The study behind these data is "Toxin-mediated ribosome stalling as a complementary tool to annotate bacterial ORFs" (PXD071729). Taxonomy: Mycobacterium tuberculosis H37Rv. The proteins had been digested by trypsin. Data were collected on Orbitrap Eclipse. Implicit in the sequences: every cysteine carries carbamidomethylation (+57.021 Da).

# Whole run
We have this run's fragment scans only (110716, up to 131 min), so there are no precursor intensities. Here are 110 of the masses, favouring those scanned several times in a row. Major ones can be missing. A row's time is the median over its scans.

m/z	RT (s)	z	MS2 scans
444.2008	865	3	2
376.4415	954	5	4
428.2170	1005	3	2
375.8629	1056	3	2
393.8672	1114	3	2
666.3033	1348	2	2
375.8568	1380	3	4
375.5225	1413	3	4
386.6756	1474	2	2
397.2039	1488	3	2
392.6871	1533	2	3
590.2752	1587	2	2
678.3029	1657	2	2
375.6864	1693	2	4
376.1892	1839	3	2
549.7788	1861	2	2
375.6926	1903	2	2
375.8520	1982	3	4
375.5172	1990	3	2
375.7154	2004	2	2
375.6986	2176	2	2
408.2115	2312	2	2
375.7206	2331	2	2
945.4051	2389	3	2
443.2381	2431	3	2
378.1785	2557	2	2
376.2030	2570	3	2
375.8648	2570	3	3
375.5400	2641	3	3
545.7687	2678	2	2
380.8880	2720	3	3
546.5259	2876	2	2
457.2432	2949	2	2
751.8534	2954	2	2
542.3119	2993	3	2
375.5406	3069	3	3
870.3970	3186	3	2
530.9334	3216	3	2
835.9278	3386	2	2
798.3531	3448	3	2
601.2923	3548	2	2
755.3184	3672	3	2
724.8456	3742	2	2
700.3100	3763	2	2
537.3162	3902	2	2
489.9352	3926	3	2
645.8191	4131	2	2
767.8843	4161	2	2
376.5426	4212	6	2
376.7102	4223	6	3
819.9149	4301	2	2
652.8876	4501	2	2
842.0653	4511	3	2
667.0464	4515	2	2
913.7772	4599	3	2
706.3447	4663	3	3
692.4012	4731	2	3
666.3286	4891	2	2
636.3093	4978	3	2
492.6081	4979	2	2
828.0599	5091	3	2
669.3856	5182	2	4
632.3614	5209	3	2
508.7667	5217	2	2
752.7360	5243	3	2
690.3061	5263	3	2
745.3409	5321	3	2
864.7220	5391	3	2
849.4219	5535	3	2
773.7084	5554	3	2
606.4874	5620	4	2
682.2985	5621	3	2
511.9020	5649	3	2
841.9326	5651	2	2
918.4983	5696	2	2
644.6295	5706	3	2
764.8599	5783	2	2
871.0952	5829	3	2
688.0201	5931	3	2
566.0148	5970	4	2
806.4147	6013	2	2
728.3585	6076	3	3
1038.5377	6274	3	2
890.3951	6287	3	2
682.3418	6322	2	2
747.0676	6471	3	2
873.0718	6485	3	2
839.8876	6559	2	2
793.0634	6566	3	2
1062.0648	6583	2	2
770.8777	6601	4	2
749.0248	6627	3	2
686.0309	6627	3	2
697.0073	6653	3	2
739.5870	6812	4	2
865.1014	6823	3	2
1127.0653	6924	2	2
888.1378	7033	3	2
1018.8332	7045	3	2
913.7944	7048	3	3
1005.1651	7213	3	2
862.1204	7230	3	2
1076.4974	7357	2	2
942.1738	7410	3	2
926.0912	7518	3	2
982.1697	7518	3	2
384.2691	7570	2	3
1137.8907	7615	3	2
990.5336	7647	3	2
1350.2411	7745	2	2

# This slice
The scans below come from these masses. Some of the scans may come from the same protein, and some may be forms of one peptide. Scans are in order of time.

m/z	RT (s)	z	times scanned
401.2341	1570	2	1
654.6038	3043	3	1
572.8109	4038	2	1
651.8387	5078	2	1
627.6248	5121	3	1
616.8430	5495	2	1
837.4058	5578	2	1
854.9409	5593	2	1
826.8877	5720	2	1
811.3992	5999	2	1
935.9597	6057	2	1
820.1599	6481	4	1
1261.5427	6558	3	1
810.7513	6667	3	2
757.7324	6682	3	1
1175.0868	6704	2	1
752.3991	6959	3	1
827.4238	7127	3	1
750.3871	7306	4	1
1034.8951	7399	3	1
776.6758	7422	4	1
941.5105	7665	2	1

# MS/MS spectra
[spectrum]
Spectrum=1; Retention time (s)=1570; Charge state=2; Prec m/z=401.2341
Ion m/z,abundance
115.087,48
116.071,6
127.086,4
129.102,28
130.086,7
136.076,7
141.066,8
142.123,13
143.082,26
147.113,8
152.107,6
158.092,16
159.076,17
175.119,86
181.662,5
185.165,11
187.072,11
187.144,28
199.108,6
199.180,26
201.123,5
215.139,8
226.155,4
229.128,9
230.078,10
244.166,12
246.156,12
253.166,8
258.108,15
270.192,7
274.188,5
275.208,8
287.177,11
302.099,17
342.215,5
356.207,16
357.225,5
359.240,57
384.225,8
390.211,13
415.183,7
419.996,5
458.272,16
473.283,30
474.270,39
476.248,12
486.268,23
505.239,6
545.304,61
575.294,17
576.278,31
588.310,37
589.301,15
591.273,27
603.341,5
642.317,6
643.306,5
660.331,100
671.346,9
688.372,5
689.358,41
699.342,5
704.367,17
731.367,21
Possible sequences: no reliable match
A peptide near this m/z would explain some peaks: AADADLAR (2+, m/z 401.71): 143.082: b2; 175.119: y1; 246.156: y2; 258.108: b3; 359.240: y3; 474.270: y4; 545.304: y5; 660.331: y6; 731.367: y7

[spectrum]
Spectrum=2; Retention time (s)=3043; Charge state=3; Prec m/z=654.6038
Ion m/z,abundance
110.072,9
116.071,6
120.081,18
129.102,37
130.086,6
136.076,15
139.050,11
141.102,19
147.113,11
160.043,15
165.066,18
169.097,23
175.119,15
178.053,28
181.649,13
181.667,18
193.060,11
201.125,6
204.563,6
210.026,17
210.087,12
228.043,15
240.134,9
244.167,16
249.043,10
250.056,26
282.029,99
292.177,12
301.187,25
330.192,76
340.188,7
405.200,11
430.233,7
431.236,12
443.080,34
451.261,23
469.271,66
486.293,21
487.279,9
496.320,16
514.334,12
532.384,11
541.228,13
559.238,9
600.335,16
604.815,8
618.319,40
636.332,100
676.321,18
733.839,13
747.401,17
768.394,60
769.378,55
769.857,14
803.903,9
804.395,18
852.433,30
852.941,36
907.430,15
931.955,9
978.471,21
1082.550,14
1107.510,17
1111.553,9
Possible sequences: no peptide assigned

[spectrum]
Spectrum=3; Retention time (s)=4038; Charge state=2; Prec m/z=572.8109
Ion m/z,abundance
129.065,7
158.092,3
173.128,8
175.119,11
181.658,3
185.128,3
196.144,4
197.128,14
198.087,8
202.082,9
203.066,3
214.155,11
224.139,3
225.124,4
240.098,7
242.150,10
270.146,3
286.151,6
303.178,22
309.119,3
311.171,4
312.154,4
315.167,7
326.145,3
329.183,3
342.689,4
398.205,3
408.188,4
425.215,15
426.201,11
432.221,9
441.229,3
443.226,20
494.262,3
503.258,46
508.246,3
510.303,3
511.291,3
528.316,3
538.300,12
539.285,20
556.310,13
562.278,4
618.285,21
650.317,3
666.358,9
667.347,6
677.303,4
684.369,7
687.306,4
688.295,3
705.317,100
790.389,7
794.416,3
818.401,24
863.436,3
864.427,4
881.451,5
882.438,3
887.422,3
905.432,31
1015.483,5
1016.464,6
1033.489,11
Possible sequences:
#1 LAAVLDGVCAR (prob. 90%)
Matched peaks: 175.119: y1 +R; 562.278: y5; 677.303: y6 +D; 790.389: y7 +L; 185.128: b2 +LA; 158.092: y1-NH3; 881.451: b9-H2O
Probable co-eluting peptide: QISNLQQSISDAEQR (3+, m/z 572.96): 242.150: b2; 303.178: y2; 329.183: b3; 432.221: y3; 443.226: b4; 503.258: y4; 556.310: b5; 618.285: y5; 684.369: b6; 705.317: y6; 818.401: y7; 905.432: y8; 1033.489: y9

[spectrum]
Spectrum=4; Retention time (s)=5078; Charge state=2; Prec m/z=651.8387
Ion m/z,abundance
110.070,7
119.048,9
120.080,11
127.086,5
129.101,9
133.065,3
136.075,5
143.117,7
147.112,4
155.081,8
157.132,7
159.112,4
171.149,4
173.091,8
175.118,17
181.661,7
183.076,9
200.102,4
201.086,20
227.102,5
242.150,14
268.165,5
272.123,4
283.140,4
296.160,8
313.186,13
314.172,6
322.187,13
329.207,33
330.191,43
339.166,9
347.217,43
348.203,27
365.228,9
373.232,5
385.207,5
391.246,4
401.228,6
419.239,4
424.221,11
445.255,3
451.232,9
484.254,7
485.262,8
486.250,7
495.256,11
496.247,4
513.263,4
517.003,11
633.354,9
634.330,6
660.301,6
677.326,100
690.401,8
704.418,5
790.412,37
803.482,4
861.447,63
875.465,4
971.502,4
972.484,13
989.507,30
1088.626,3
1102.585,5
Possible sequences:
#1 EALQALPEEFR (prob. 99%)
Matched peaks: 175.118: y1 +R; 322.187: y2 +F; 451.232: y3 +E; 677.326: y5 +PE; 339.166: y5(2+); 790.412: y6 +L; 861.447: y7 +A; 989.507: y8 +Q; 495.256: y8(2+); 1102.585: y9 +L; 201.086: b2 +EA; 314.172: b3 +L; 513.263: b5 +QA; 660.301: y5-NH3; 971.502: y8-H2O; 972.484: y8-NH3; 486.250: y8-H2O(2+); 183.076: b2-H2O; 296.160: b3-H2O; 424.221: b4-H2O; 496.247: b5-NH3; 173.091: a2; 200.102: int(QA); 227.102: int(PE); 242.150: int(LQ); 313.186: int(ALQ); 120.080: imm. F

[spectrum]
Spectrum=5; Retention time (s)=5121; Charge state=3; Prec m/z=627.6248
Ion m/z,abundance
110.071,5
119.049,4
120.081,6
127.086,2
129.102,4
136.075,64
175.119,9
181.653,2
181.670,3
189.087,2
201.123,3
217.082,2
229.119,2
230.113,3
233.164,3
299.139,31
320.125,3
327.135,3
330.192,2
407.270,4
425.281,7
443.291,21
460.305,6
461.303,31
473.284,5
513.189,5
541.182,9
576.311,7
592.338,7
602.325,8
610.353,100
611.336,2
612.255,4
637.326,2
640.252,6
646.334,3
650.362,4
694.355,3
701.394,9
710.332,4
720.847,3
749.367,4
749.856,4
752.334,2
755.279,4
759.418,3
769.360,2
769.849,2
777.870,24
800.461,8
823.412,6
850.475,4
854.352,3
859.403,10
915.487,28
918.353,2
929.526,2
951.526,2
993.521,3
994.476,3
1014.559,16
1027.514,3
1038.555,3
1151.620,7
Possible sequences:
#1 YYGGCEHVDVVENLAR (prob. 99%)
Matched peaks: 175.119: y1 +R; 473.284: y4 +NLA; 602.325: y5 +E; 701.394: y6 +V; 800.461: y7 +V; 915.487: y8 +D; 1014.559: y9 +V; 1151.620: y10 +H; 576.311: y10(2+); 720.847: y12(2+) +CE; 749.367: y13(2+) +G; 777.870: y14(2+) +G; 859.403: y15(2+) +Y; 327.135: b2 +YY; 769.360: y14-NH3(2+); 299.139: a2; 201.123: int(VE-CO); 229.119: int(VE); 110.071: imm. H; 136.075: imm. Y
Probable co-eluting peptide: DTSTSLLNFTR (2+, m/z 627.82): 217.082: b2; 650.362: y5; 850.475: y7; 951.526: y8; 1038.555: y9

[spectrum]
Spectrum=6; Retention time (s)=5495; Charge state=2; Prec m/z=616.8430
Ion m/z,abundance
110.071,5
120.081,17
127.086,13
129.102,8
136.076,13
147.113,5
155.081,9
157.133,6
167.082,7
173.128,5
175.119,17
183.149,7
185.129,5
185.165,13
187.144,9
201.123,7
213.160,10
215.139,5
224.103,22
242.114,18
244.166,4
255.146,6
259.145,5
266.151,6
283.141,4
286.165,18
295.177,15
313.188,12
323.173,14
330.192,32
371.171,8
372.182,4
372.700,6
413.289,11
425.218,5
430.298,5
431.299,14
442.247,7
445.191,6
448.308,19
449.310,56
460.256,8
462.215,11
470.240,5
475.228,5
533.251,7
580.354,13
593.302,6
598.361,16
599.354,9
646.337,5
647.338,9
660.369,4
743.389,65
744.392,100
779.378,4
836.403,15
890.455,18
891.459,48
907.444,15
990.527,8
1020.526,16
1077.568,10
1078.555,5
Possible sequences:
#1 VIIAGWSAYPR (prob. 90%)
Matched peaks: 175.119: y1 +R; 593.302: y5; 779.378: y6 +W; 836.403: y7 +G; 907.444: y8 +A; 1020.526: y9 +I; 213.160: b2 +VI; 255.146: y2-NH3; 185.165: a2; 136.076: imm. Y

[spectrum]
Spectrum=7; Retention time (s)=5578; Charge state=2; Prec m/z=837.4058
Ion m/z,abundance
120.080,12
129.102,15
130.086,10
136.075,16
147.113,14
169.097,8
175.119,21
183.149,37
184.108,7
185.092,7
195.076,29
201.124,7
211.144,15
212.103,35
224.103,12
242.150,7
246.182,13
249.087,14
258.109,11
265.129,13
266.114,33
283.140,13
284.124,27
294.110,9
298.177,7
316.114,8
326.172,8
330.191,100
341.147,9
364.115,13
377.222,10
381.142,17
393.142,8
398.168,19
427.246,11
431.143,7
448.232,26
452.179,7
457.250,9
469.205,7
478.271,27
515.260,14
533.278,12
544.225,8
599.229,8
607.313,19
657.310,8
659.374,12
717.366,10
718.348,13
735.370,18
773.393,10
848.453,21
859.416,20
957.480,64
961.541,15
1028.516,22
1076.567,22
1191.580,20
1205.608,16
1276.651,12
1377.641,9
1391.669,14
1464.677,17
Possible sequences:
#1 NPADAEDLLQETMVK (prob. 99%)
Matched peaks: 147.113: y1 +K; 246.182: y2 +V; 377.222: y3 +M; 478.271: y4 +T; 607.313: y5 +E; 735.370: y6 +Q; 848.453: y7 +L; 961.541: y8 +L; 1076.567: y9 +D; 1205.608: y10 +E; 1276.651: y11 +A; 1391.669: y12 +D; 212.103: b2 +NP; 283.140: b3 +A; 398.168: b4 +D; 469.205: b5 +A; 129.102: y1-H2O; 130.086: y1-NH3; 717.366: y6-H2O; 718.348: y6-NH3; 195.076: b2-NH3; 265.129: b3-H2O; 266.114: b3-NH3; 381.142: b4-NH3; 452.179: b5-NH3; 184.108: a2; 258.109: int(ADA); 284.124: int(PAD); 316.114: int(DAE); 431.143: int(DAED); 599.229: int(PADAED)

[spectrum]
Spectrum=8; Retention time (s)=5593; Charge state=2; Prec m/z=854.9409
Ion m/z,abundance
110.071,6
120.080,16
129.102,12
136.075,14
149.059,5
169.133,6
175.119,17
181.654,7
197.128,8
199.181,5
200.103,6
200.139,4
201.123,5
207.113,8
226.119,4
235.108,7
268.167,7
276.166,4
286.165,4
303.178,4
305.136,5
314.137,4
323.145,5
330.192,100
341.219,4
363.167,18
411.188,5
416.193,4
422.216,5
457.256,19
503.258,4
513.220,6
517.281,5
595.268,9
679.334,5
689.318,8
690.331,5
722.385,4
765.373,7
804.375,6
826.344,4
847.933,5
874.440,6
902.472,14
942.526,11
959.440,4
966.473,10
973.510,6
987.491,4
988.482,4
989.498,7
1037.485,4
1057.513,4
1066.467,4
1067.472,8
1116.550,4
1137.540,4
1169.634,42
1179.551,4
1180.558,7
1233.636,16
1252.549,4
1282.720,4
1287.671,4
Possible sequences:
#1 YAQLPVAPM(+15.99)GFIETR (prob. 98%)
Matched peaks: 175.119: y1 +R; 276.166: y2 +T; 722.385: y6; 966.473: y8 +PM(+15.99); 1233.636: y11 +PVA; 235.108: b2 +YA; 363.167: b3 +Q; 987.491: b9; 902.472: y8-CH4SO; 973.510: y9-CH4SO; 1169.634: y11-CH4SO; 1282.720: y12-CH4SO; 207.113: a2; 268.167: int(PVA); 120.080: imm. F; 136.075: imm. Y

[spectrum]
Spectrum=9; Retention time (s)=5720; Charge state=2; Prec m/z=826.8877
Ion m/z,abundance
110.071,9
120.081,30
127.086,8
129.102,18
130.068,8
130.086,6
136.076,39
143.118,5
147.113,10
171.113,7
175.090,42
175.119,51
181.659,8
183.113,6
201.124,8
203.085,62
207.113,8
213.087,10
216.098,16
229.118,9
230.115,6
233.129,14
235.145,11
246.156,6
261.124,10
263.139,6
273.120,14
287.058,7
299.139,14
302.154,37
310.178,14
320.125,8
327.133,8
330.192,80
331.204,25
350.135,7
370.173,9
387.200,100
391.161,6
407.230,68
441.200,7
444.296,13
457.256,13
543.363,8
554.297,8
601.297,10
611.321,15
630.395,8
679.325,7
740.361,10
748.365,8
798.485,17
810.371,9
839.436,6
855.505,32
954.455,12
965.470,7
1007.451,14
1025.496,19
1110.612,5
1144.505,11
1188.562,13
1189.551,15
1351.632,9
Possible sequences:
#1 MAVYYADVEGFPYK (prob. 99%)
Matched peaks: 147.113: y1 +K; 310.178: y2 +Y; 407.230: y3 +P; 554.297: y4 +F; 611.321: y5 +G; 740.361: y6 +E; 839.436: y7 +V; 954.455: y8 +D; 1025.496: y9 +A; 1188.562: y10 +Y; 1351.632: y11 +Y; 203.085: b2 +MA; 302.154: b3 +V; 129.102: y1-H2O; 130.086: y1-NH3; 175.090: a2; 350.135: int(YAD); 120.081: imm. F; 136.076: imm. Y

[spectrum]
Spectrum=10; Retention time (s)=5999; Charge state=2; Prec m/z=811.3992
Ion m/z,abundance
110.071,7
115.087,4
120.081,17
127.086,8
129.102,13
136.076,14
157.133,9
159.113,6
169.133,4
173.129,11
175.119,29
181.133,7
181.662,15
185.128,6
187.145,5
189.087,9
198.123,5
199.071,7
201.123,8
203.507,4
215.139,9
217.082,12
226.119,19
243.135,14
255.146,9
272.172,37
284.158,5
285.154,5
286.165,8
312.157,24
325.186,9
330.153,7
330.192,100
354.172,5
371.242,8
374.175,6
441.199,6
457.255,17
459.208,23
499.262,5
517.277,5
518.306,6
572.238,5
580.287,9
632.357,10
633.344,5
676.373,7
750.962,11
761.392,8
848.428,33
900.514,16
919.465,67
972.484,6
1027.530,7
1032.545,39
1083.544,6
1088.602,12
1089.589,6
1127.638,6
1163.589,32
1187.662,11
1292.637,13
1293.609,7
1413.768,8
Possible sequences:
#1 DTLEMIASENFVPR (prob. 99%)
Matched peaks: 175.119: y1 +R; 272.172: y2 +P; 371.242: y3 +V; 518.306: y4 +F; 632.357: y5 +N; 761.392: y6 +E; 848.428: y7 +S; 919.465: y8 +A; 1032.545: y9 +I; 1163.589: y10 +M; 1292.637: y11 +E; 217.082: b2 +DT; 459.208: b4 +LE; 255.146: y2-NH3; 199.071: b2-H2O; 312.157: b3-H2O; 441.199: b4-H2O; 572.238: b5-H2O; 189.087: a2; 157.133: int(IA-CO); 185.128: int(IA); 187.145: int(TL-CO); 215.139: int(TL); 243.135: int(LE); 374.175: int(LEM); 120.081: imm. F

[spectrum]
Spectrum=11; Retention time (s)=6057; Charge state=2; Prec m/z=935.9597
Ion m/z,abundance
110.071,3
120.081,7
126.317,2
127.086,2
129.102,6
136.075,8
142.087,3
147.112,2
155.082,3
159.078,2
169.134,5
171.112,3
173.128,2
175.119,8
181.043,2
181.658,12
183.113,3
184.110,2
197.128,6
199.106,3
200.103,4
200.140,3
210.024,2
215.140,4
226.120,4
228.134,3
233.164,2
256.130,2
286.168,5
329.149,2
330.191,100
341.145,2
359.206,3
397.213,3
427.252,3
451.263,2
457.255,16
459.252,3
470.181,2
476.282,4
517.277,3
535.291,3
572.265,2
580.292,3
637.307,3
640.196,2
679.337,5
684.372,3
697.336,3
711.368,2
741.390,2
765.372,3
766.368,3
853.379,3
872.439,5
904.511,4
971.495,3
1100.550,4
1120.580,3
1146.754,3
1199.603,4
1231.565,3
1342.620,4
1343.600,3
Possible sequences:
#1 EDVDIVVEVMGPVEPSR with an M+1 precursor (prob. 80%)
Matched peaks: 175.119: y1 +R; 359.206: y3 +PS; 684.372: y6 +PVE; 741.390: y7 +G; 872.439: y8 +M; 971.495: y9 +V; 1100.550: y10 +E; 1199.603: y11 +V; 572.265: b5

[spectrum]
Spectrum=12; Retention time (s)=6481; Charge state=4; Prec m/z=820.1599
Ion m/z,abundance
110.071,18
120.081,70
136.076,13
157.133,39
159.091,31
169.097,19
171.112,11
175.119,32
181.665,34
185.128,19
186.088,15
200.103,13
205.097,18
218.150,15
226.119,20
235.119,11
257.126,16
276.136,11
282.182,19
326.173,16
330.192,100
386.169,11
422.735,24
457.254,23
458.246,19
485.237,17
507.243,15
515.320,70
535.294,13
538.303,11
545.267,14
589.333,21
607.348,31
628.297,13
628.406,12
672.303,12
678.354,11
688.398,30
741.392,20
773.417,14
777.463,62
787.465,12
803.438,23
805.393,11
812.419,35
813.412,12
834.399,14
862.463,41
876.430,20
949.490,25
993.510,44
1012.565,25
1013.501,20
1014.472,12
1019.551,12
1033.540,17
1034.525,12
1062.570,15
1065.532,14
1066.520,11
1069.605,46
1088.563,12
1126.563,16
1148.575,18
Possible sequences:
#1 ALFGAEFANVQPHSGAQANAAVLHALM(+15.99)SPGER (prob. 90%)
Matched peaks: 175.119: y1 +R; 545.267: y5; 805.393: y7 +LM(+15.99); 876.430: y8 +A; 1013.501: y9 +H; 507.243: y9(2+); 1126.563: y10 +L; 741.392: y14(2+); 1065.532: y21(2+); 185.128: b2 +AL; 1148.575: b11; 949.490: y9-CH4SO; 1062.570: y10-CH4SO; 157.133: a2; 257.126: int(GAQ); 276.136: int(FGA); 110.071: imm. H; 120.081: imm. F

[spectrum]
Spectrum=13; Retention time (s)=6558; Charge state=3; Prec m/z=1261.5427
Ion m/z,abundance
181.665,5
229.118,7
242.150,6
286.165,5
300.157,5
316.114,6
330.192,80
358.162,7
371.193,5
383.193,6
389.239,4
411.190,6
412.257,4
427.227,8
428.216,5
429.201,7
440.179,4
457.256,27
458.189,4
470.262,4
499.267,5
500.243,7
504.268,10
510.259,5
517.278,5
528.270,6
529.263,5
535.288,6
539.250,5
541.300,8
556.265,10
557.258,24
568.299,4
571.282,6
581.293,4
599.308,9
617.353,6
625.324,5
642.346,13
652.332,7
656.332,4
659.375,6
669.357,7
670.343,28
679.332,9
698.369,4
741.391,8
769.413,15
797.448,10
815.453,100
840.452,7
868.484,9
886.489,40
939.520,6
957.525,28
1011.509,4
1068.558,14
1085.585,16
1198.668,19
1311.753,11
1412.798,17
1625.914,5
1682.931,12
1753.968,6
Possible sequences: no confident match

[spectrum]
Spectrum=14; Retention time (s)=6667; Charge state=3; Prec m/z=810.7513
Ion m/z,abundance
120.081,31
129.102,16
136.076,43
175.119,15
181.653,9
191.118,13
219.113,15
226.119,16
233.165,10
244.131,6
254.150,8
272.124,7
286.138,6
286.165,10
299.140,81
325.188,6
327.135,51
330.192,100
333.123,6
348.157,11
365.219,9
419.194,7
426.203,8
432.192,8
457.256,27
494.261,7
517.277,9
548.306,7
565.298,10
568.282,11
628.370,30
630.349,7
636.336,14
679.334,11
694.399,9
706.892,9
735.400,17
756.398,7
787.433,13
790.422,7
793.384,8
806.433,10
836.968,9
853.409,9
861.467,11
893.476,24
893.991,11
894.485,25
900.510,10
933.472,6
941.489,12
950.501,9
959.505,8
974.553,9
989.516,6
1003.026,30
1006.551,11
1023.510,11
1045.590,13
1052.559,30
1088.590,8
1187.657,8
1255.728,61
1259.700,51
Possible sequences:
#1 YYVSMNVADKPGVLSAVAAEFAK (prob. 99%)
Matched peaks: 365.219: y3 +FAK; 494.261: y4 +E; 565.298: y5 +A; 636.336: y6 +A; 735.400: y7 +V; 893.476: y9 +SA; 1006.551: y10 +L; 1259.700: y13 +PGV; 630.349: y13(2+); 694.399: y14(2+) +K; 787.433: y16(2+) +AD; 836.968: y17(2+) +V; 893.991: y18(2+) +N; 959.505: y19(2+) +M; 1003.026: y20(2+) +S; 1052.559: y21(2+) +V; 756.398: y22(3+) +Y; 327.135: b2 +YY; 426.203: b3 +V; 933.472: b18(2+); 129.102: y1-H2O; 1088.590: y11-NH3; 950.501: y19-H2O(2+); 299.140: a2; 244.131: int(DK); 254.150: int(PGV); 272.124: int(AAE); 286.138: int(VAD); 333.123: int(SMN); 432.192: int(VSMN); 120.081: imm. F; 136.076: imm. Y; 894.485: y9 iso1
Probable co-eluting peptide: FAEALDDDLSVPIALAEIHHVR (3+, m/z 811.09): 175.119: y1; 219.113: b2; 348.157: b3; 419.194: b4; 548.306: y4; 861.467: y7; 974.553: y8; 1045.590: y9; 1255.728: y11

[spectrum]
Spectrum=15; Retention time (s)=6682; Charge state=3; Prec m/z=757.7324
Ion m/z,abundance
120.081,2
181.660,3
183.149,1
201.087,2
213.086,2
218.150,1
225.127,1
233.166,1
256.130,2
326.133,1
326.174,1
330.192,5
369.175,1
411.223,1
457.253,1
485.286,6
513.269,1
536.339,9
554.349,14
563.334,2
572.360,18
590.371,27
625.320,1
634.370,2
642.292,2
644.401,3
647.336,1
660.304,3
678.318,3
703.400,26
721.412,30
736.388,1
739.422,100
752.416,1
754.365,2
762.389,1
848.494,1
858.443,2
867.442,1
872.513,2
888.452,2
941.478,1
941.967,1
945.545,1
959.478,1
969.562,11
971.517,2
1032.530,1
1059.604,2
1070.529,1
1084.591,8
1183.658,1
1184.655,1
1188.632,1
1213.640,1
Possible sequences:
#1 TTAVM(+15.99)SAPLAEVDPDIAELLAK (prob. 90%)
Matched peaks: 218.150: y2 +AK; 644.401: y6; 872.513: y8 +DI; 969.562: y9 +P; 485.286: y9(2+); 1084.591: y10 +D; 1183.658: y11 +V; 678.318: b7; 888.452: b9 +PL; 959.478: b10 +A; 256.130: b3-H2O; 660.304: b7-H2O; 941.478: b10-H2O; 1070.529: b11-H2O; 1184.655: y11 iso1

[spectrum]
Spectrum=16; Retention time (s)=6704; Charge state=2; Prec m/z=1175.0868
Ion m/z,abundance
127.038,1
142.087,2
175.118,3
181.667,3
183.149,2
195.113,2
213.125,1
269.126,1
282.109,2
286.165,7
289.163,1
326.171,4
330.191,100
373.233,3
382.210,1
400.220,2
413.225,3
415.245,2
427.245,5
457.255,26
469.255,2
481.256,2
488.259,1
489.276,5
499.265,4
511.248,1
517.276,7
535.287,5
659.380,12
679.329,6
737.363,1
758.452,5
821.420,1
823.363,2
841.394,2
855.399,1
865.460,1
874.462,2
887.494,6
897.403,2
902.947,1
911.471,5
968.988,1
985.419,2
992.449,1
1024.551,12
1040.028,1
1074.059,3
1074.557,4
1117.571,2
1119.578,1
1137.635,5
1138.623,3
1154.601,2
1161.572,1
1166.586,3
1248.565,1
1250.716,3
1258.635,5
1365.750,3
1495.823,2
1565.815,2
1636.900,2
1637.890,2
Possible sequences:
#1 DSPLDGQAAEDLLHEVGITVNR (prob. 99%)
Matched peaks: 175.118: y1 +R; 289.163: y2 +N; 489.276: y4 +TV; 659.380: y6 +GI; 758.452: y7 +V; 887.494: y8 +E; 1024.551: y9 +H; 1137.635: y10 +L; 1250.716: y11 +L; 1365.750: y12 +D; 1565.815: y14 +AE; 911.471: y17(2+) +GQA; 968.988: y18(2+) +D; 1074.059: y20(2+) +PL; 1117.571: y21(2+) +S; 874.462: y16-NH3(2+); 902.947: y17-NH3(2+); 282.109: b3-H2O; 1166.586: precursor-NH3(2+); 326.171: int(PLD); 511.248: int(PLDGQ); 1074.557: y20(2+) iso1

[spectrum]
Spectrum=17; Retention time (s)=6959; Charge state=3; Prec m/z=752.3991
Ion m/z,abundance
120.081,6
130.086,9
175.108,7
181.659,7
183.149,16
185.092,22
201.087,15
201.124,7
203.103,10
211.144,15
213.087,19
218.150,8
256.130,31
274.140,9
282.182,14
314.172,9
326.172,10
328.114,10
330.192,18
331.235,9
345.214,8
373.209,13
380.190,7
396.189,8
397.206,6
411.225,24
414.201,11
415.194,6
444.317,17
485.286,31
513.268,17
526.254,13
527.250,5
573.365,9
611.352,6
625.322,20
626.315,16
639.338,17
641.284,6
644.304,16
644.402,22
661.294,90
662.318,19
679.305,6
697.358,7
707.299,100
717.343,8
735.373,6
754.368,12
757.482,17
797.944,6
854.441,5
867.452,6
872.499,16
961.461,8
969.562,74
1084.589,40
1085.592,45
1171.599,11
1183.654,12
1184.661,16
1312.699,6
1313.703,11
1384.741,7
Relative to scan 15, the neutral mass is about 16.00 Da lighter. Recurring here: scan 15's y2, y6, y9, y9(2+), y10 and y11. Shifted by that mass: scan 15's b7 to 662.318.
Possible sequences:
#1 TTAVMSAPLAEVDPDIAELLAK (prob. 99%)
Matched peaks: 218.150: y2 +AK; 331.235: y3 +L; 444.317: y4 +L; 573.365: y5 +E; 644.402: y6 +A; 757.482: y7 +I; 969.562: y9 +PD; 485.286: y9(2+); 1084.589: y10 +D; 1183.654: y11 +V; 1312.699: y12 +E; 203.103: b2 +TT; 274.140: b3 +A; 373.209: b4 +V; 662.318: b7 +MSA; 1171.599: b12; 130.086: y1-NH3; 201.124: y2-NH3; 185.092: b2-H2O; 256.130: b3-H2O; 644.304: b7-H2O; 854.441: b9-H2O; 175.108: a2; 345.214: a4; 282.182: int(APL); 314.172: int(LAE); 326.172: int(PDI); 328.114: int(DPD); 397.206: int(PDIA); 411.225: int(PLAE); 526.254: int(PDIAE); 625.322: int(PLAEVD); 639.338: int(PDIAEL); 1085.592: y10 iso1; 1184.661: y11 iso1

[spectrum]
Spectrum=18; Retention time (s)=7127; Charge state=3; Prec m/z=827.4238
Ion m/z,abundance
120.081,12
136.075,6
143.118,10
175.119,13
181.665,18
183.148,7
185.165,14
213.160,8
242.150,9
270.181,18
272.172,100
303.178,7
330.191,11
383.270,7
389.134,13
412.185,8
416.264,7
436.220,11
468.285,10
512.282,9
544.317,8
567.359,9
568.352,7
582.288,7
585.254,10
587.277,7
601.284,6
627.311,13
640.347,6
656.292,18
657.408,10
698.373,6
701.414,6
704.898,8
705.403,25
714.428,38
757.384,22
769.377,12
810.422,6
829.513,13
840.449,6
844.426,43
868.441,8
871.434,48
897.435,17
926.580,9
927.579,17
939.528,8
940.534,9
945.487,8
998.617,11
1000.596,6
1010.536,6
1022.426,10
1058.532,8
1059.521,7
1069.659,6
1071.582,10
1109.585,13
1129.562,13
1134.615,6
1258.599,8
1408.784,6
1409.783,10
Possible sequences:
#1 VLPMCPVALQIEADVSGLEADPR (prob. 99%)
Matched peaks: 175.119: y1 +R; 272.172: y2 +P; 587.277: y5 +EAD; 757.384: y7 +GL; 844.426: y8 +S; 1129.562: y11 +ADV; 1258.599: y12 +E; 213.160: b2 +VL; 601.284: b5 +PMC; 868.441: b8 +PVA; 1109.585: b10 +LQ; 185.165: a2; 840.449: a8; 389.134: int(PMC); 585.254: int(PMCPV); 656.292: int(PMCPVA)
Probable co-eluting peptide: VSPLAVQMIMPNGAAAVIGLQLGAR (3+, m/z 826.46): 303.178: y3; 416.264: y4; 468.285: b5; 544.317: y5; 657.408: y6; 714.428: y7; 926.580: y9; 939.528: b9

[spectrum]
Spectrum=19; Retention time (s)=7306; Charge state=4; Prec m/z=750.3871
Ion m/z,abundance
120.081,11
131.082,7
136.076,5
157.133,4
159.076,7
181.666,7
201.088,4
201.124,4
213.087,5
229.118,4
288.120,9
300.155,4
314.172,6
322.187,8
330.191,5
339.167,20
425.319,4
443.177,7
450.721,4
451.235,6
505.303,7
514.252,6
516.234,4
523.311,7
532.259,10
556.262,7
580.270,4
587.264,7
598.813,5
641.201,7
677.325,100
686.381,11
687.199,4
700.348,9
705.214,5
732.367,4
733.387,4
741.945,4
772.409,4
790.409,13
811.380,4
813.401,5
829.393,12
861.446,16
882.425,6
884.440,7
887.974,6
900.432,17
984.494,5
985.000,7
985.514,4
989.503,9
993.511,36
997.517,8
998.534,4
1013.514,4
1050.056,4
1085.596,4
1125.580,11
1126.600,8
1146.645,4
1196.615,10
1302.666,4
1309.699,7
Compared with scan 4, this peptide measures about 1695.86 Da heavier. Shared peaks include scan 4's y2, y3, y5, y5(2+), y6, y7 and y8.
Possible sequences:
#1 SAEVEALEALPDTEIKEALQALPEEFR (prob. 99%)
Matched peaks: 322.187: y2 +FR; 451.235: y3 +E; 580.270: y4 +E; 677.325: y5 +P; 339.167: y5(2+); 790.409: y6 +L; 861.446: y7 +A; 989.503: y8 +Q; 1302.666: y11 +EAL; 993.511: y17(2+); 1050.056: y18(2+) +L; 159.076: b2 +SA; 288.120: b3 +E; 516.234: b5 +VE; 587.264: b6 +A; 700.348: b7 +L; 829.393: b8 +E; 900.432: b9 +A; 1013.514: b10 +L; 985.000: y17-NH3(2+); 811.380: b8-H2O; 882.425: b9-H2O; 131.082: a2; 985.514: a10; 201.088: int(AE); 201.124: int(EV-CO); 213.087: int(PD); 229.118: int(EV); 300.155: int(AEV); 314.172: int(EAL); 443.177: int(PDTE); 556.262: int(PDTEI); 120.081: imm. F

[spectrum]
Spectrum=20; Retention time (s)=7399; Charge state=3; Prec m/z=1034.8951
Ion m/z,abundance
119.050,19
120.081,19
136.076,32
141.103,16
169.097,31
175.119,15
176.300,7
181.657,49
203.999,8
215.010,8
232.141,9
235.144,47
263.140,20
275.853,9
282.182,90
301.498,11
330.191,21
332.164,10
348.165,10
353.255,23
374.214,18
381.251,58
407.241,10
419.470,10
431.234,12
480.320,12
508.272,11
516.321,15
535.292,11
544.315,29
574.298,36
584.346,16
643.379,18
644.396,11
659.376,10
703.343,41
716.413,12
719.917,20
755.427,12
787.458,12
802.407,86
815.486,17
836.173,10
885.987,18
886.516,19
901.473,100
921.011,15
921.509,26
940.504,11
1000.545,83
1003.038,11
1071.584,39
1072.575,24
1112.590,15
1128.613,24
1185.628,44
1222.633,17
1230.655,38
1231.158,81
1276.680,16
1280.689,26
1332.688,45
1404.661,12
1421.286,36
Possible sequences:
#1 VYPALVPLSHPLAAVNGAFNAVVVEAEAAGR (prob. 99%)
Matched peaks: 175.119: y1 +R; 232.141: y2 +G; 374.214: y4 +AA; 574.298: y6 +AE; 703.343: y7 +E; 802.407: y8 +V; 901.473: y9 +V; 1000.545: y10 +V; 1071.584: y11 +A; 1185.628: y12 +N; 1332.688: y13 +F; 1230.655: y25(2+); 263.140: b2 +VY; 431.234: b4 +PA; 544.315: b5 +L; 643.379: b6 +V; 885.987: b18(2+); 235.144: a2; 516.321: a5; 141.103: int(PA-CO); 169.097: int(PA); 282.182: int(PAL); 332.164: int(YPA); 381.251: int(PALV); 120.081: imm. F; 136.076: imm. Y; 1231.158: y25(2+) iso1

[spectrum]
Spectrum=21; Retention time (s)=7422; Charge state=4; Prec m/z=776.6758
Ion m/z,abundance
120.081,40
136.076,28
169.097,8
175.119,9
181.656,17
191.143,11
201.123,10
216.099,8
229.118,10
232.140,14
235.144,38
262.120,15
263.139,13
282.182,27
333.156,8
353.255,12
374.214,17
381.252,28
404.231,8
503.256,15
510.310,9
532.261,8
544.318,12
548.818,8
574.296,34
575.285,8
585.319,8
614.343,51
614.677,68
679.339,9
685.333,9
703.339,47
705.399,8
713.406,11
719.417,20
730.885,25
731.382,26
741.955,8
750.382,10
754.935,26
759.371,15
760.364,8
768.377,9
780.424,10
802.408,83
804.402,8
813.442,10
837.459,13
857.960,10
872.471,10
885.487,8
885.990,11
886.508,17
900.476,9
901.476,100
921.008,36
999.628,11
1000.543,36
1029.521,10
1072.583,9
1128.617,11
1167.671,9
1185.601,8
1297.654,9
Possible sequences:
#1 VYPALVPLSHPLAAVNGAFNAVVVEAEAAGR with an M+1 precursor (prob. 90%)
Matched peaks: 175.119: y1 +R; 232.140: y2 +G; 374.214: y4 +AA; 503.256: y5 +E; 574.296: y6 +A; 703.339: y7 +E; 802.408: y8 +V; 901.476: y9 +V; 1000.543: y10 +V; 730.885: y15(2+); 263.139: b2 +VY; 544.318: b5 +PAL; 885.990: b18(2+); 685.333: y7-H2O; 235.144: a2; 169.097: int(PA); 201.123: int(LS); 229.118: int(VE); 262.120: int(FN); 282.182: int(PAL); 333.156: int(AFN); 381.252: int(PALV); 120.081: imm. F; 136.076: imm. Y; 731.382: y15(2+) iso1

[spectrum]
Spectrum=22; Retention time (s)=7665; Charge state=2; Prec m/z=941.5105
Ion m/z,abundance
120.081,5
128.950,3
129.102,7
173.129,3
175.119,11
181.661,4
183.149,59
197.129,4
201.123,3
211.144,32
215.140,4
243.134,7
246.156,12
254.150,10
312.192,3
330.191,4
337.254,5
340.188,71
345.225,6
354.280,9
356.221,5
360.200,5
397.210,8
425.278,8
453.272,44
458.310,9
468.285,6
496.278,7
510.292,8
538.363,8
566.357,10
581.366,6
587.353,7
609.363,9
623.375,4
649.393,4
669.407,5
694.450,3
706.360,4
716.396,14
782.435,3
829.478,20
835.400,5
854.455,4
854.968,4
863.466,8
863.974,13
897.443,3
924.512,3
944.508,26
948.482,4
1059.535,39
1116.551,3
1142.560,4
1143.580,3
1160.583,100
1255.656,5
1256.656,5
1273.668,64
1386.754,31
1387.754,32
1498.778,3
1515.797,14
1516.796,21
Possible sequences:
#1 GVPIELLTDDIEELVAR (prob. 99%)
Matched peaks: 175.119: y1 +R; 246.156: y2 +A; 345.225: y3 +V; 458.310: y4 +L; 587.353: y5 +E; 716.396: y6 +E; 829.478: y7 +I; 944.508: y8 +D; 1059.535: y9 +D; 1160.583: y10 +T; 1273.668: y11 +L; 1386.754: y12 +L; 1515.797: y13 +E; 863.466: y15(2+) +PI; 254.150: b3 +GVP; 496.278: b5 +IE; 609.363: b6 +L; 1255.656: y11-H2O; 1498.778: y13-NH3; 129.102: a2; 468.285: a5; 581.366: a6; 183.149: int(PI-CO); 197.129: int(VP); 211.144: int(PI); 215.140: int(LT); 243.134: int(IE); 340.188: int(PIE); 356.221: int(IEL); 453.272: int(PIEL); 566.357: int(PIELL); 863.974: y15(2+) iso1; 1256.656: y11-H2O iso1; 1387.754: y12 iso1; 1516.796: y13 iso1

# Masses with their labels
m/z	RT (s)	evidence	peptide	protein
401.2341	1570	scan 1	unknown	-
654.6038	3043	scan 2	unknown	-
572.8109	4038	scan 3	LAAVLDGVCAR	Rv1422
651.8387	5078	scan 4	EALQALPEEFR	sigH
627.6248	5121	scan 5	YYGGCEHVDVVENLAR	glyA1
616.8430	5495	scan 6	VIIAGWSAYPR	glyA1
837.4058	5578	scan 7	NPADAEDLLQETMVK	sigH
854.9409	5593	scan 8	YAQLPVAPM(+15.99)GFIETR	hom
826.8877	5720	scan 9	MAVYYADVEGFPYK	sigH
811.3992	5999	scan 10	DTLEMIASENFVPR	glyA1
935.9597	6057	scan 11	EDVDIVVEVMGPVEPSR with an M+1 precursor (uncertain)	hom, if the peptide is right
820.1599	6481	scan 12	ALFGAEFANVQPHSGAQANAAVLHALM(+15.99)SPGER	glyA1
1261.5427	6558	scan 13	unknown	-
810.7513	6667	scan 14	YYVSMNVADKPGVLSAVAAEFAK	hom
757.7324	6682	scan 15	TTAVM(+15.99)SAPLAEVDPDIAELLAK	glyA1
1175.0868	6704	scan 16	DSPLDGQAAEDLLHEVGITVNR	glyA1
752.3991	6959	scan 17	TTAVMSAPLAEVDPDIAELLAK	glyA1
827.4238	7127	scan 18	VLPMCPVALQIEADVSGLEADPR	Rv1422
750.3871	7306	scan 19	SAEVEALEALPDTEIKEALQALPEEFR	sigH
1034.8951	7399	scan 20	VYPALVPLSHPLAAVNGAFNAVVVEAEAAGR	hom
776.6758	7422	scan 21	VYPALVPLSHPLAAVNGAFNAVVVEAEAAGR with an M+1 precursor	hom
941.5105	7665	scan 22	GVPIELLTDDIEELVAR	hom

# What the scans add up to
- Scans 3 and 18: 2 peptides of Putative gluconeogenesis factor (Rv1422, P9WMU5). These scans cover residues 124-146 and 303-313 of its 342 residues.
- Scans 4, 7, 9 and 19: 4 peptides of ECF RNA polymerase sigma factor SigH (sigH, P9WGH9). These scans cover residues 50-64 and 127-167 of its 216 residues.
- Scans 5, 6, 10, 12, 15, 16 and 17: 6 peptides of Serine hydroxymethyltransferase 1 (glyA1, P9WGI9). These scans cover residues 9-30, 37-50, 73-88, 93-124, 179-189 and 337-358 of its 438 residues.
- Scans 8, 14, 20, 21 and 22: 4 peptides of Homoserine dehydrogenase (hom, P9WPX1). These scans cover residues 56-72, 270-300 and 340-377 of its 441 residues. Scan 11 may belong here too.